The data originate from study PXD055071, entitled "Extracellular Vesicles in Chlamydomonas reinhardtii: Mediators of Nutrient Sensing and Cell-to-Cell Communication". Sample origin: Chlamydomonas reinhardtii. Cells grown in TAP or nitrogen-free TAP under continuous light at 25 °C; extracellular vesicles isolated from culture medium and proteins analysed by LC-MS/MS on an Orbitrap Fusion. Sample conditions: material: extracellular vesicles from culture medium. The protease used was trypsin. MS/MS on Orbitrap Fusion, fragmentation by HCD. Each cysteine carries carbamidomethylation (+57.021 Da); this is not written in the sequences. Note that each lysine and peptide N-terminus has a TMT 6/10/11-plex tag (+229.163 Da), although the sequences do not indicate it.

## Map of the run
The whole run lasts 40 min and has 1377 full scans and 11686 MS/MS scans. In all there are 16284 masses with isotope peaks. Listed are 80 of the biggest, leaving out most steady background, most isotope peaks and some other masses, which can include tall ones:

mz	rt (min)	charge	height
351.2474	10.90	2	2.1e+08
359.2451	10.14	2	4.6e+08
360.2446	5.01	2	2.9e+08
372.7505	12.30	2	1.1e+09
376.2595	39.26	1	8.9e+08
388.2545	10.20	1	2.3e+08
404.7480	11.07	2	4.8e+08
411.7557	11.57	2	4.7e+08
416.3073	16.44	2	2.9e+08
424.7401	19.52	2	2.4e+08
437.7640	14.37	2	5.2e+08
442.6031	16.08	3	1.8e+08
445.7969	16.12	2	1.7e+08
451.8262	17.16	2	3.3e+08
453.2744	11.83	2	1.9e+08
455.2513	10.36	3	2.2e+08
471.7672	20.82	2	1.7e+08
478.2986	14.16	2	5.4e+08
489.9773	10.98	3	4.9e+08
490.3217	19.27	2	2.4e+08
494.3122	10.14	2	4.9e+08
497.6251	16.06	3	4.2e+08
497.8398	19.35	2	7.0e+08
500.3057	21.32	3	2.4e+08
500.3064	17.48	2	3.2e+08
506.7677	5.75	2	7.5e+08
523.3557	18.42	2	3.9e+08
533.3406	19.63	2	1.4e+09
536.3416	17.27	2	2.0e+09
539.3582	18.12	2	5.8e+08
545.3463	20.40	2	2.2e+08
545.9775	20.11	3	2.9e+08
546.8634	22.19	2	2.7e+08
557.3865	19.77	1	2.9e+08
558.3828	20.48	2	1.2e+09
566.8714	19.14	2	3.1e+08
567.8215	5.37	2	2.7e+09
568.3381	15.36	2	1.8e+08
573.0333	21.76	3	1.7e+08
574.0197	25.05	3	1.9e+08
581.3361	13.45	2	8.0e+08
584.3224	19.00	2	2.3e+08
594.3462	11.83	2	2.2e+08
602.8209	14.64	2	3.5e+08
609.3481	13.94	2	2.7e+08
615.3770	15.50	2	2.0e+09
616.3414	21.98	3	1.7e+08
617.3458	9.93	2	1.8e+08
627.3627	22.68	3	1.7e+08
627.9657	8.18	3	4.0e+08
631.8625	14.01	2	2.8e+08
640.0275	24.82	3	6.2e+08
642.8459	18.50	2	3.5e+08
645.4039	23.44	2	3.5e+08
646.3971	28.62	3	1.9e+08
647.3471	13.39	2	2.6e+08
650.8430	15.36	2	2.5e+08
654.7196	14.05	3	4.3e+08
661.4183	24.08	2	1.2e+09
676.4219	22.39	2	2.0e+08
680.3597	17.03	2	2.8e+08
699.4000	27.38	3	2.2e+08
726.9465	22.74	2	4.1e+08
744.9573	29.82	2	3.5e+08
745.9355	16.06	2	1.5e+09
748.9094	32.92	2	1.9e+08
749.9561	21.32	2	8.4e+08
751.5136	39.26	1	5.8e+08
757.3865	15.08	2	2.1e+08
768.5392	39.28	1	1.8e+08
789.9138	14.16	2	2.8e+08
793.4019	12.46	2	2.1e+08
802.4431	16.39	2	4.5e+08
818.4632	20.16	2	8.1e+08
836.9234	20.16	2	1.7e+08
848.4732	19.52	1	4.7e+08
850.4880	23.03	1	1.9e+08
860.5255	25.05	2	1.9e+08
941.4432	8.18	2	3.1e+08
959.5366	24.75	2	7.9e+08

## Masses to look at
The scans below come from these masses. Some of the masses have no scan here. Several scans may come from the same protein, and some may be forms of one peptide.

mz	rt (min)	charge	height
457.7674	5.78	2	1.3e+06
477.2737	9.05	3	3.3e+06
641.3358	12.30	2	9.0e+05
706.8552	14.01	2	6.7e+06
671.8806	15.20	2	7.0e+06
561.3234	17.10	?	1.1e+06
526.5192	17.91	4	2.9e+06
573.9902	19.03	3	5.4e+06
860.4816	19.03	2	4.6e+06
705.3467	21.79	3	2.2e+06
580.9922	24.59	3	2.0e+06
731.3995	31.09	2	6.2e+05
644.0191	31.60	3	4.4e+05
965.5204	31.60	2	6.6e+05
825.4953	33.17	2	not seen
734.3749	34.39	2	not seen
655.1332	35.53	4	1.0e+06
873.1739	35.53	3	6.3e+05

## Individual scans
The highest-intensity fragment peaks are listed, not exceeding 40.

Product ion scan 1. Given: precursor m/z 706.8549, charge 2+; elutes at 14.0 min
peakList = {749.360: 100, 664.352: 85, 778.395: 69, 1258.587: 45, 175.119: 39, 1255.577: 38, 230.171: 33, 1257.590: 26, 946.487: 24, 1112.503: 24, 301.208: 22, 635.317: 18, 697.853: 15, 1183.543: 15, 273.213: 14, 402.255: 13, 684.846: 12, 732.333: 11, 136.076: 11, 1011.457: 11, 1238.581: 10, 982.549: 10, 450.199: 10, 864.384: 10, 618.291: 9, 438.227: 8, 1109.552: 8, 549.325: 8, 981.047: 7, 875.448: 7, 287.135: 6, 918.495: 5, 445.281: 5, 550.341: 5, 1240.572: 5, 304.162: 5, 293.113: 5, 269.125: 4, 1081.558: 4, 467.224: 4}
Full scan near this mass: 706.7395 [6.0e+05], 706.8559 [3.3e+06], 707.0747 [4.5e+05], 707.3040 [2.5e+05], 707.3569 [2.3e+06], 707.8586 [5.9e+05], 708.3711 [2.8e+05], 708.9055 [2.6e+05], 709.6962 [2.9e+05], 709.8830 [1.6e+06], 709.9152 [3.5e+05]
What it could be:
1. ATFDNPAYER: very strong
Source protein: Sedoheptulose-1,7-bisphosphatase, chloroplastic (CSBP, P46284)
Fragment ions:
175.12 → y(1)
304.16 → y(2)
467.22 → y(3)
635.32 → y(5)
749.36 → y(6)
864.38 → y(7)
1011.46 → y(8)
1112.50 → y(9)
301.21 → b(1)
402.26 → b(2)
549.33 → b(3)
664.35 → b(4)
778.40 → b(5)
875.45 → b(6)
946.49 → b(7)
1109.55 → b(8)
1238.58 → b(9)
287.14 → y(2)-NH3
450.20 → y(3)-NH3
618.29 → y(5)-NH3
732.33 → y(6)-NH3
273.21 → a(1)
918.50 → a(7)
1081.56 → a(8)
697.85 → precursor-H2O^2
293.11 → internal YE
136.08 → Y immonium
230.17 → whole tag

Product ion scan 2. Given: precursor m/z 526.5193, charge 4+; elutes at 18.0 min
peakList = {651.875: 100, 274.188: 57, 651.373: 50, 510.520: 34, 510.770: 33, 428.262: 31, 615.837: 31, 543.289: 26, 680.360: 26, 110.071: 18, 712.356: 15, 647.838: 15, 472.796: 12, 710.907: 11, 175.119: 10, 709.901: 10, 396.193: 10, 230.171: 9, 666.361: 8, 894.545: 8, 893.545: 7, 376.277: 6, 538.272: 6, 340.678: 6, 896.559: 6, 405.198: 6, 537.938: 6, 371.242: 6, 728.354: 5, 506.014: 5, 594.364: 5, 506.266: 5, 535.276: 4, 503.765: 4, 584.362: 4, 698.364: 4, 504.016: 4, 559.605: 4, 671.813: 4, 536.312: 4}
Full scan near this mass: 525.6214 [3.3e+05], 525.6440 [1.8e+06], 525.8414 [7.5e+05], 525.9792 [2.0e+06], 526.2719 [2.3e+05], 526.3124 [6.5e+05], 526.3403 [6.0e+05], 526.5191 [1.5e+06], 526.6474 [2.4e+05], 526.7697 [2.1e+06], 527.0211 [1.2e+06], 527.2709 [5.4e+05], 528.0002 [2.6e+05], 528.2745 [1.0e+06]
What it could be:
1. M(ox)GTLIDRFDEHDGPVR: very strong
Source protein: Coatomer subunit alpha (CHLRE_13g565850v5, A0A2K3CZA0)
Fragment ions:
175.12 → y(1)
274.19 → y(2)
371.24 → y(3)
428.26 → y(4)
543.29 → y(5)
340.68 → y(6)^2
405.20 → y(7)^2
671.81 → y(11)^2
728.35 → y(12)^2
535.28 → b(3)
647.84 → b(9)^2
712.36 → b(10)^2
396.19 → y(7)-H2O^2
584.36 → b(4)-CH4SO
510.52 → precursor-CH4SO^4
110.07 → H immonium
230.17 → whole tag
510.77 → precursor-CH4SO^4 13C

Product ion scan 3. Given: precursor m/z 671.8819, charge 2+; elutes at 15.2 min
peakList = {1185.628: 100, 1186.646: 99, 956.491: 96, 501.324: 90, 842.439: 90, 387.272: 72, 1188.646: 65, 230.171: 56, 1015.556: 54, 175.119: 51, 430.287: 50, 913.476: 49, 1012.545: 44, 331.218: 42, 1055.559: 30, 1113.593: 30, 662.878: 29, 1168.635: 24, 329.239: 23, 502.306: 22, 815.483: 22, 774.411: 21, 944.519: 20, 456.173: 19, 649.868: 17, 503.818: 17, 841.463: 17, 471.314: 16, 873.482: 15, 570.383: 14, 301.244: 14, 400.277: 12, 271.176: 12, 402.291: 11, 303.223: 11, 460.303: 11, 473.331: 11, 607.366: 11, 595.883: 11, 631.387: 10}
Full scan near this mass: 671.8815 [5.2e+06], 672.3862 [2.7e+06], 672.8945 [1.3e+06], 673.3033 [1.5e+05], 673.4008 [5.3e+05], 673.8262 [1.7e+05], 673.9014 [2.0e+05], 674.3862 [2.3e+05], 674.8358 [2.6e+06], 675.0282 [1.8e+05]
What it could be:
1. TVAPGGEDVLR: very strong
Source protein: Coatomer subunit alpha (CHLRE_13g565850v5, A0A2K3CZA0)
Fragment ions:
175.12 → y(1)
387.27 → y(3)
842.44 → y(8)
913.48 → y(9)
1012.55 → y(10)
331.22 → b(1)
430.29 → b(2)
501.32 → b(3)
841.46 → b(7)
956.49 → b(8)
1055.56 → b(9)
1168.64 → b(10)
271.18 → y(2)-NH3
303.22 → a(1)
402.29 → a(2)
473.33 → a(3)
662.88 → precursor-H2O^2
456.17 → internal PGGED
230.17 → whole tag
Likely co-fragmented peptide: VAAVSSAPLSGR [z=2] - b(2) 400.28, b(3) 471.31, b(4) 570.38, y(8) 774.41, b(7) 815.48, y(9) 873.48, y(10) 944.52, y(11) 1015.56

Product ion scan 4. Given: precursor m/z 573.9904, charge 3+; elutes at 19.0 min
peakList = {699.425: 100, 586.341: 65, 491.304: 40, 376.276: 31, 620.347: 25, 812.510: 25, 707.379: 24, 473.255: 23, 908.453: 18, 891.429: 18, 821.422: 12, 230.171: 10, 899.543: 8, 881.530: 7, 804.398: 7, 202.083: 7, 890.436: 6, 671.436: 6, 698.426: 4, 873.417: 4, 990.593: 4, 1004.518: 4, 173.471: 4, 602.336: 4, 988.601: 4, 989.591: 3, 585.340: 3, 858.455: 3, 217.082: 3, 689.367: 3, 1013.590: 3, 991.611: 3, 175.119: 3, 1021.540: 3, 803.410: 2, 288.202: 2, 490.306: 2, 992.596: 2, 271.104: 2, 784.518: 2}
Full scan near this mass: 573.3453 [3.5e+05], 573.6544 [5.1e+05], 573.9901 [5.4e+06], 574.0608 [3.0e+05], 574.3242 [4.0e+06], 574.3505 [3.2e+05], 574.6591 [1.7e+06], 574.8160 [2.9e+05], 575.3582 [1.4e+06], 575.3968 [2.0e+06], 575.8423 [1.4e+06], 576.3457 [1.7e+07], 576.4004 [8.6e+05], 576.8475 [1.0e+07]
What it could be:
1. QDLIISNSEDK: very strong
Source protein: Coatomer subunit alpha (CHLRE_13g565850v5, A0A2K3CZA0)
Fragment ions:
376.28 → y(1)
491.30 → y(2)
620.35 → y(3)
707.38 → y(4)
821.42 → y(5)
908.45 → y(6)
1021.54 → y(7)
473.26 → b(2)
586.34 → b(3)
699.43 → b(4)
812.51 → b(5)
899.54 → b(6)
1013.59 → b(7)
602.34 → y(3)-H2O
689.37 → y(4)-H2O
803.41 → y(5)-H2O
804.40 → y(5)-NH3
890.44 → y(6)-H2O
891.43 → y(6)-NH3
1004.52 → y(7)-NH3
881.53 → b(6)-H2O
784.52 → a(5)
202.08 → internal SN
217.08 → internal SE
230.17 → whole tag

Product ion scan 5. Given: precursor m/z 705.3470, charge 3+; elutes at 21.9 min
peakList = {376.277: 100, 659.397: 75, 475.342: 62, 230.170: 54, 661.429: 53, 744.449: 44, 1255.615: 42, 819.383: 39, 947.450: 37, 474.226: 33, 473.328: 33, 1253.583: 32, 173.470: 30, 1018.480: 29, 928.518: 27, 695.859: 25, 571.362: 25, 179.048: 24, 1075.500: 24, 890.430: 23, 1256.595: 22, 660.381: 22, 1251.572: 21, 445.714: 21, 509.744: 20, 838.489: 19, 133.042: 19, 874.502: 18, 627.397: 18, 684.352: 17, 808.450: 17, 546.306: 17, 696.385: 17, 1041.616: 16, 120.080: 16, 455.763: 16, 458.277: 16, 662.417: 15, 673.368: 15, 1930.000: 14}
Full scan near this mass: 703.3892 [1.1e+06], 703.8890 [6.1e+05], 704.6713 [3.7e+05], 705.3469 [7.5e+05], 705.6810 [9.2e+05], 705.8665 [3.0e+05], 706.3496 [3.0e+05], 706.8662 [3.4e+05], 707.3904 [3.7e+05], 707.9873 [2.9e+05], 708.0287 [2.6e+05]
What it could be:
1. GSLGCDAGAGCAM(ox)WVK: very strong
Source protein: Peptidase M11 gametolysin domain-containing protein (CHLRE_05g232600v5, A0A2K3DRV8)
Fragment ions:
376.28 → y(1)
475.34 → y(2)
661.43 → y(3)
808.45 → y(4)
819.38 → b(6)
890.43 → b(7)
947.45 → b(8)
1018.48 → b(9)
1075.50 → b(10)
133.04 → C(cam) immonium
230.17 → whole tag

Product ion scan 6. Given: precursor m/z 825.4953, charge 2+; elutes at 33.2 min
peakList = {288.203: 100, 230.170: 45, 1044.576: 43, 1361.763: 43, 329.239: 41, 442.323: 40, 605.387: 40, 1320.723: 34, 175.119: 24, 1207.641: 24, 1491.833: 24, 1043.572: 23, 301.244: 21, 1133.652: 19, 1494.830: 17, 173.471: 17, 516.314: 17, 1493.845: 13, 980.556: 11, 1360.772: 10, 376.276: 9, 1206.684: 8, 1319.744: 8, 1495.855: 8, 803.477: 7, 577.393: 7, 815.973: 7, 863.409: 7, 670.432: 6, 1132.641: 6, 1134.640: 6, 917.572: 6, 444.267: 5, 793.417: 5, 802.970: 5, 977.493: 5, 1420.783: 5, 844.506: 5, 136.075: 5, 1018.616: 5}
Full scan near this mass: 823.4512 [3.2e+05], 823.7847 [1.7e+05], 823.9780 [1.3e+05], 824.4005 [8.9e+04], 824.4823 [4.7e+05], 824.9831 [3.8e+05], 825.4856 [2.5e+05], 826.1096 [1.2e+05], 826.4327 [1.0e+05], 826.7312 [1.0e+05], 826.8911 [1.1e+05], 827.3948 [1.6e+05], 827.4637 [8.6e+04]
What it could be:
1. VDLLPEIQQLPR: strong
Source protein: CCR4-NOT transcription complex subunit 1 (CHLRE_14g632950v5, A0A2K3CYY3)
Fragment ions:
175.12 → y(1)
980.56 → y(8)
329.24 → b(1)
444.27 → b(2)
670.43 → b(4)
301.24 → a(1)
230.17 → whole tag

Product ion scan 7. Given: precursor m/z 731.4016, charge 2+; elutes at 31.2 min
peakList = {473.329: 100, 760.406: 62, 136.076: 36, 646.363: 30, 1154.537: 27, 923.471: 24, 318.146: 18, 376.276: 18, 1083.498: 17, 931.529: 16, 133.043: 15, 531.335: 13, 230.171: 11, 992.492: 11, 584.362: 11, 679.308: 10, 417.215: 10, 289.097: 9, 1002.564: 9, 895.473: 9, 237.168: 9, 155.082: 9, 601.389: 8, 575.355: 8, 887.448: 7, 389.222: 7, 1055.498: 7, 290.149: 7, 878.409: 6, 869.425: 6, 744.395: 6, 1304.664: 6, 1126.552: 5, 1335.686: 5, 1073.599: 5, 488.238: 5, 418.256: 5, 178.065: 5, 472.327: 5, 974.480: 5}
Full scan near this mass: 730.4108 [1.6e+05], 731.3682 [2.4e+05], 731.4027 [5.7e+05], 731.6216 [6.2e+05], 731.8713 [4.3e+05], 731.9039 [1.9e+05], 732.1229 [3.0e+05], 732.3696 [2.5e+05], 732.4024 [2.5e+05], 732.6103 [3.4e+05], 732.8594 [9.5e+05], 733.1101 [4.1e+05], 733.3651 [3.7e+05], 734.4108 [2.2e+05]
What it could be:
1. DQIWDSILSR: weak
Source protein: Protein kinase domain-containing protein (CHLRE_16g664850v5, A0A2K3CTS3), if the peptide is right
Fragment ions:
575.36 → y(5)
887.45 → b(5)
974.48 → b(6)
869.43 → b(5)-H2O
230.17 → whole tag

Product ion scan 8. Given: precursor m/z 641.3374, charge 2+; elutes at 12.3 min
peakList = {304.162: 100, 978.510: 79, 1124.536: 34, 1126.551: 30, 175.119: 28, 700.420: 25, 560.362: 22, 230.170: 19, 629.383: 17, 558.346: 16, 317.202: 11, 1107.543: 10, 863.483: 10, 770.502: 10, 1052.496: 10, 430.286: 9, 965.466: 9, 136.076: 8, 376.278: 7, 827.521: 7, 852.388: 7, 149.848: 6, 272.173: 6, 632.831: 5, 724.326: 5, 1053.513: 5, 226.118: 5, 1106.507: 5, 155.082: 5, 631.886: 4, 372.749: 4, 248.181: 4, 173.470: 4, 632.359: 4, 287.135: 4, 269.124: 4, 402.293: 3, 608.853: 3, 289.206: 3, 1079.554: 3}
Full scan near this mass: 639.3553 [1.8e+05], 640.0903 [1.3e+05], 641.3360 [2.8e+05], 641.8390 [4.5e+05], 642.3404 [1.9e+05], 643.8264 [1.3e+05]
What it could be:
1. SLQAAYDER: very strong
Source protein: CCR4-NOT transcription complex subunit 1 (CHLRE_14g632950v5, A0A2K3CYY3)
Fragment ions:
175.12 → y(1)
304.16 → y(2)
724.33 → y(6)
852.39 → y(7)
965.47 → y(8)
317.20 → b(1)
430.29 → b(2)
558.35 → b(3)
629.38 → b(4)
700.42 → b(5)
863.48 → b(6)
978.51 → b(7)
1107.54 → b(8)
287.14 → y(2)-NH3
289.21 → a(1)
402.29 → a(2)
1079.55 → a(8)
136.08 → Y immonium
230.17 → whole tag

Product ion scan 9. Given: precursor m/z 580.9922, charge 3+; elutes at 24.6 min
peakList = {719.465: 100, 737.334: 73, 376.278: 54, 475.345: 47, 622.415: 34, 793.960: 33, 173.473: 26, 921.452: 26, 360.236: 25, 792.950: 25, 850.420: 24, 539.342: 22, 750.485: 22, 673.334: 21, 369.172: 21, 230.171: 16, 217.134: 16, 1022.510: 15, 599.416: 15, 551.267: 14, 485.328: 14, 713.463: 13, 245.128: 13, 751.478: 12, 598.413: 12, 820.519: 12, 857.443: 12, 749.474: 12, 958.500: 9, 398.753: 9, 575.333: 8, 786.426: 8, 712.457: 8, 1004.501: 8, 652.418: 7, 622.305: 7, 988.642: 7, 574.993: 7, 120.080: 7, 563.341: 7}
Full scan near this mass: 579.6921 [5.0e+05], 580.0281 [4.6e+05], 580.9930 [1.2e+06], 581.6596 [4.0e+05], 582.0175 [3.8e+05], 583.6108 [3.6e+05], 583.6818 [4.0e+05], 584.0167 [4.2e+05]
What it could be:
1. SSM(ox)ADLATPFVK: very strong
Source protein: Coatomer subunit alpha (CHLRE_13g565850v5, A0A2K3CZA0)
Fragment ions:
376.28 → y(1)
475.35 → y(2)
622.42 → y(3)
719.47 → y(4)
360.24 → y(4)^2
820.52 → y(5)
551.27 → b(3)
622.31 → b(4)
737.33 → b(5)
850.42 → b(6)
921.45 → b(7)
1022.51 → b(8)
673.33 → b(5)-CH4SO
958.50 → b(8)-CH4SO
1004.50 → b(8)-H2O
574.99 → precursor-H2O^3
217.13 → internal PF-CO
245.13 → internal PF
120.08 → F immonium
230.17 → whole tag

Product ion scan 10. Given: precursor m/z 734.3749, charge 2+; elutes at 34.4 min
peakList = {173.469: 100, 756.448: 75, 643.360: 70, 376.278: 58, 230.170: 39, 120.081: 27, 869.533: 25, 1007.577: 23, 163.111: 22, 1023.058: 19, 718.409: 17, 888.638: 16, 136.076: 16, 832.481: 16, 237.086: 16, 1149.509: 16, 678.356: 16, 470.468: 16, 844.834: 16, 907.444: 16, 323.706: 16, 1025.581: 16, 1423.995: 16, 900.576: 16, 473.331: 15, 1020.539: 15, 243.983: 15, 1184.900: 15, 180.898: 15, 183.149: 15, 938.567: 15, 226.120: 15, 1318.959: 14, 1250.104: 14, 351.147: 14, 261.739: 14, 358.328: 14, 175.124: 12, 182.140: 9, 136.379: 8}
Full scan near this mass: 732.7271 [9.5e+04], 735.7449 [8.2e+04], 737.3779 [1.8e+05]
What it could be: no reliable match

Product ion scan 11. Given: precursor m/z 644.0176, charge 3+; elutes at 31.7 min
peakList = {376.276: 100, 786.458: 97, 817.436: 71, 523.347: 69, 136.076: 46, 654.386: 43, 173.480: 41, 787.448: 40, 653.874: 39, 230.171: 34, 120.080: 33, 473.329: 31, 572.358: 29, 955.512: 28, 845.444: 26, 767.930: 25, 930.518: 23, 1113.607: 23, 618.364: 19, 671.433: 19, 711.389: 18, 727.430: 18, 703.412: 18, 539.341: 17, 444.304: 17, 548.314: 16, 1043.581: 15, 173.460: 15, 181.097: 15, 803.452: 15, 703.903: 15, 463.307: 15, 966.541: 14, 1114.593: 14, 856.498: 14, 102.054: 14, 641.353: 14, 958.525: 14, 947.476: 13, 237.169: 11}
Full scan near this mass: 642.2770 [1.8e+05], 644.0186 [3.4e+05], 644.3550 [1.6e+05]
What it could be:
1. TIQVDPTEYMFK: very strong
Source protein: Coatomer subunit alpha (CHLRE_13g565850v5, A0A2K3CZA0)
Fragment ions:
376.28 → y(1)
523.35 → y(2)
654.39 → y(3)
444.30 → b(2)
572.36 → b(3)
671.43 → b(4)
786.46 → b(5)
1113.61 → b(8)
966.54 → b(7)-H2O
102.05 → E immonium
120.08 → F immonium
136.08 → Y immonium
230.17 → whole tag

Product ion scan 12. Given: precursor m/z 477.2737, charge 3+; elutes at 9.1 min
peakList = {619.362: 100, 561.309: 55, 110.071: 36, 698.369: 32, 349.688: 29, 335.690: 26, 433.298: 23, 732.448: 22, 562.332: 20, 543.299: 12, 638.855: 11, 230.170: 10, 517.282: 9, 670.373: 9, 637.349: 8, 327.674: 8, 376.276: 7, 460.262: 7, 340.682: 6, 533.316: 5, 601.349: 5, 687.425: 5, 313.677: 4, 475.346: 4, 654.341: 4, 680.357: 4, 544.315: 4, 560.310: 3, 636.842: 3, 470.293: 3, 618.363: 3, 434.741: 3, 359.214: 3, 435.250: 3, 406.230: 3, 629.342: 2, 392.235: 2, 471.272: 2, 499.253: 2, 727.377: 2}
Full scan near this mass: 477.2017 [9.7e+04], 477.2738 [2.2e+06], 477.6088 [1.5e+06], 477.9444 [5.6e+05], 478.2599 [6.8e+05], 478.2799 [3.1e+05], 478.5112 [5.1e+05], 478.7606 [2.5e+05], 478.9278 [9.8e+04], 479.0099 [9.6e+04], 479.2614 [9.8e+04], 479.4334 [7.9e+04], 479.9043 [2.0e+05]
What it could be:
1. ETTHIGEGK: very strong
Source protein: Sedoheptulose-1,7-bisphosphatase, chloroplastic (CSBP, P46284)
Fragment ions:
376.28 → y(1)
433.30 → y(2)
619.36 → y(4)
732.45 → y(5)
359.21 → b(1)
460.26 → b(2)
561.31 → b(3)
698.37 → b(4)
349.69 → b(4)^2
406.23 → b(5)^2
434.74 → b(6)^2
601.35 → y(4)-H2O
543.30 → b(3)-H2O
680.36 → b(4)-H2O
340.68 → b(4)-H2O^2
533.32 → a(3)
670.37 → a(4)
471.27 → precursor-H2O^3
110.07 → H immonium
230.17 → whole tag

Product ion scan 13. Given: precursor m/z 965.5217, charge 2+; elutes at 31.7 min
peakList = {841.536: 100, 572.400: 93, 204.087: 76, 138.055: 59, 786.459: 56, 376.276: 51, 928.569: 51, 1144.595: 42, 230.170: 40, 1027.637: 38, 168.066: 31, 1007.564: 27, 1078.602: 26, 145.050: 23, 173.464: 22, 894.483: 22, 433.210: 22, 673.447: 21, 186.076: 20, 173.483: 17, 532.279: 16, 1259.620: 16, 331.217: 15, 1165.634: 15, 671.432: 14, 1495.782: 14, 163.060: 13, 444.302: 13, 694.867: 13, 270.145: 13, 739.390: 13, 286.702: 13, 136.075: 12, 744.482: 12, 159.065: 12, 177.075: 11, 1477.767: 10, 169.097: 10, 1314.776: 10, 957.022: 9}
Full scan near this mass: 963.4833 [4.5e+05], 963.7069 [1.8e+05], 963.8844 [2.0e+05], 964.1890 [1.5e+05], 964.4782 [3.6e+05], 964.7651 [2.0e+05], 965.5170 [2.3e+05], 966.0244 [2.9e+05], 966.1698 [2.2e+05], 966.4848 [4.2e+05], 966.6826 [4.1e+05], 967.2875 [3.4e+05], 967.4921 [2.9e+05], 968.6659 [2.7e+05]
Same neutral mass as scan 11, at another charge and at about the same time. The peaks in common include scan 11's b(2), b(4), b(5) and y(1).
What it could be:
1. TIQVDPTEYMFK: strong
Source protein: Coatomer subunit alpha (CHLRE_13g565850v5, A0A2K3CZA0)
Fragment ions:
376.28 → y(1)
1144.60 → y(7)
1259.62 → y(8)
331.22 → b(1)
444.30 → b(2)
671.43 → b(4)
786.46 → b(5)
957.02 → precursor-NH3^2
136.08 → Y immonium
230.17 → whole tag

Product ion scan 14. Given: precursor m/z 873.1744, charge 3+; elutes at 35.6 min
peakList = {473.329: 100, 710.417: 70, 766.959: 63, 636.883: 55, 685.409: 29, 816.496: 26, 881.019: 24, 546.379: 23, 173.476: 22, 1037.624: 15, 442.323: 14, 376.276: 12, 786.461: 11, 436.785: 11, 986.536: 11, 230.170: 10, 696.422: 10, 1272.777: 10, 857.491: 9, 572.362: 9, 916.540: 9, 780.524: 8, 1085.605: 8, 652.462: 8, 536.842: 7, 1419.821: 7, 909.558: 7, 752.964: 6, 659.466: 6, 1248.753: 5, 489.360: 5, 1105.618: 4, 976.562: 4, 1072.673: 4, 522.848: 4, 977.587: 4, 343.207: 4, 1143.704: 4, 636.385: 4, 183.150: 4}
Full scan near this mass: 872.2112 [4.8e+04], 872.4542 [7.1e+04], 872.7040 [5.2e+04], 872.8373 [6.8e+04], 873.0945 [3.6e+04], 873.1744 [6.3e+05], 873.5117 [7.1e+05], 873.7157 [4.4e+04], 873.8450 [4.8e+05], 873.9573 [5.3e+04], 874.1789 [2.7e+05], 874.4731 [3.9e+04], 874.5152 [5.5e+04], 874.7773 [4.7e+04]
What it could be:
1. KIGDSLAEFLVEATPDPK: very strong
Source protein: Sedoheptulose-1,7-bisphosphatase, chloroplastic (CSBP, P46284)
Fragment ions:
376.28 → y(1)
473.33 → y(2)
685.41 → y(4)
343.21 → y(4)^2
786.46 → y(5)
857.49 → y(6)
986.54 → y(7)
1085.61 → y(8)
436.79 → b(4)^2
1072.67 → b(6)
536.84 → b(6)^2
572.36 → b(7)^2
636.88 → b(8)^2
1419.82 → b(9)
710.42 → b(9)^2
766.96 → b(10)^2
816.50 → b(11)^2
881.02 → b(12)^2
916.54 → b(13)^2
230.17 → whole tag

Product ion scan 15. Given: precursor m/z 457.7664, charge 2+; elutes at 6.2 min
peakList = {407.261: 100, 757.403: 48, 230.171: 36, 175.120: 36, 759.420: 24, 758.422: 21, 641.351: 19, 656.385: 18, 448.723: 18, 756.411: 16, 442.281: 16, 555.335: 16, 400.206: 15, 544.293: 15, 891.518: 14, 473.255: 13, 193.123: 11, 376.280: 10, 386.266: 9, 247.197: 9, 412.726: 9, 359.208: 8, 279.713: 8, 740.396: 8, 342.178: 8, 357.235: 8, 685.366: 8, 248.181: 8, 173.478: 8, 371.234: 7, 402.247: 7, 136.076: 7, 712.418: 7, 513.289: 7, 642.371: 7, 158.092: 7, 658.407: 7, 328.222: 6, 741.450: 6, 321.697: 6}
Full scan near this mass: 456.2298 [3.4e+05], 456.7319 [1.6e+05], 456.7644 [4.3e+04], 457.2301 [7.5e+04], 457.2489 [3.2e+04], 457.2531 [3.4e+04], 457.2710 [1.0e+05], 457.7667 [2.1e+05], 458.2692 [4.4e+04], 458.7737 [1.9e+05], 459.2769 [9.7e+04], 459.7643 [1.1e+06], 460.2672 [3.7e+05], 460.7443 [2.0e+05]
What it could be:
1. GADAPVR: weak
Source protein: Diacylglycerol kinase (CHLRE_07g325550v5, A0A2K3DJB5), if the peptide is right
Fragment ions:
175.12 → y(1)
371.23 → y(3)
442.28 → y(4)
473.26 → b(3)
544.29 → b(4)
641.35 → b(5)
158.09 → y(1)-NH3
230.17 → whole tag

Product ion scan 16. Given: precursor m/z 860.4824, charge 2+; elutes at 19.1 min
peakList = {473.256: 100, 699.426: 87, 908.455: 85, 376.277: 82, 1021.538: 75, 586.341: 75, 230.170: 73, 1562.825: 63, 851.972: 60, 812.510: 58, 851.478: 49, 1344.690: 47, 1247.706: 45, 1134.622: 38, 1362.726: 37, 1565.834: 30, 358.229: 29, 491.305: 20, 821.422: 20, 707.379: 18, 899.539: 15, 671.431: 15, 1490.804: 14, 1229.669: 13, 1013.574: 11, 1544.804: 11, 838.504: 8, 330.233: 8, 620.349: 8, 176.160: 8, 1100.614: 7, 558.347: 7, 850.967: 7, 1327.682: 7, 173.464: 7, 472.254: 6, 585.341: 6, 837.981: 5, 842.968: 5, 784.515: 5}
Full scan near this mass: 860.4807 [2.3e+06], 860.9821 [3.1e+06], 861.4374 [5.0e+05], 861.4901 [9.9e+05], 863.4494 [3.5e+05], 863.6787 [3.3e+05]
Same neutral mass as scan 4, in a different charge state and at about the same time. The peaks in common include that scan's b(6), y(1), y(2), y(3), y(4), y(5), y(6) and y(7).
What it could be:
1. QDLIISNSEDK: very strong
Source protein: Coatomer subunit alpha (CHLRE_13g565850v5, A0A2K3CZA0)
Fragment ions:
376.28 → y(1)
491.31 → y(2)
620.35 → y(3)
707.38 → y(4)
821.42 → y(5)
908.46 → y(6)
1021.54 → y(7)
1134.62 → y(8)
1247.71 → y(9)
1362.73 → y(10)
358.23 → b(1)
473.26 → b(2)
586.34 → b(3)
699.43 → b(4)
812.51 → b(5)
899.54 → b(6)
1100.61 → b(8)
1229.67 → b(9)
1344.69 → b(10)
330.23 → a(1)
558.35 → a(3)
671.43 → a(4)
784.52 → a(5)
851.48 → precursor-H2O^2
851.97 → precursor-NH3^2
230.17 → whole tag

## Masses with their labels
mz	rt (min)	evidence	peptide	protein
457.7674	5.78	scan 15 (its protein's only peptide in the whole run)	GADAPVR (uncertain)	Diacylglycerol kinase (A0A2K3DJB5), if the peptide is right (rests on one peptide)
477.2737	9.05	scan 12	ETTHIGEGK	CSBP
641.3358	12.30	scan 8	SLQAAYDER	CCR4-NOT transcription complex subunit 1 (A0A2K3CYY3)
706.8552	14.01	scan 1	ATFDNPAYER	CSBP
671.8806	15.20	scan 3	TVAPGGEDVLR	Coatomer subunit alpha (A0A2K3CZA0)
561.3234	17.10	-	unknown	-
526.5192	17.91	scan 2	M(ox)GTLIDRFDEHDGPVR	Coatomer subunit alpha (A0A2K3CZA0)
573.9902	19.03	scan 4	QDLIISNSEDK	Coatomer subunit alpha (A0A2K3CZA0)
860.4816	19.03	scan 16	QDLIISNSEDK	Coatomer subunit alpha (A0A2K3CZA0)
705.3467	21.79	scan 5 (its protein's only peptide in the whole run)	GSLGCDAGAGCAM(ox)WVK	Peptidase M11 gametolysin domain-containing protein (A0A2K3DRV8) (rests on one peptide)
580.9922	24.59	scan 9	SSM(ox)ADLATPFVK	Coatomer subunit alpha (A0A2K3CZA0)
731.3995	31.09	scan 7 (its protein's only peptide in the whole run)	DQIWDSILSR (uncertain)	Protein kinase domain-containing protein (A0A2K3CTS3), if the peptide is right (rests on one peptide)
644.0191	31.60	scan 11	TIQVDPTEYMFK	Coatomer subunit alpha (A0A2K3CZA0)
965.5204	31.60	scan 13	TIQVDPTEYMFK	Coatomer subunit alpha (A0A2K3CZA0)
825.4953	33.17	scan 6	VDLLPEIQQLPR	CCR4-NOT transcription complex subunit 1 (A0A2K3CYY3)
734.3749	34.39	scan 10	unknown	-
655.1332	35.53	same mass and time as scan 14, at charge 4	KIGDSLAEFLVEATPDPK	CSBP
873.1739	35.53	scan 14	KIGDSLAEFLVEATPDPK	CSBP

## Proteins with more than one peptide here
- Scans 1, 12 and 14: 3 peptides of Sedoheptulose-1,7-bisphosphatase, chloroplastic (CSBP, P46284). These scans cover residues 74-91, 247-255 and 264-273 of its 389 residues.
- Scans 2, 3, 4, 9, 11, 13 and 16: 5 peptides of Coatomer subunit alpha (CHLRE_13g565850v5, A0A2K3CZA0). These scans cover residues 40-55, 171-181, 261-271, 484-495 and 592-603 of its 1245 residues.
- Scans 6 and 8: 2 peptides of CCR4-NOT transcription complex subunit 1 (CHLRE_14g632950v5, A0A2K3CYY3). These scans cover residues 1338-1346 and 2059-2070 of its 2314 residues.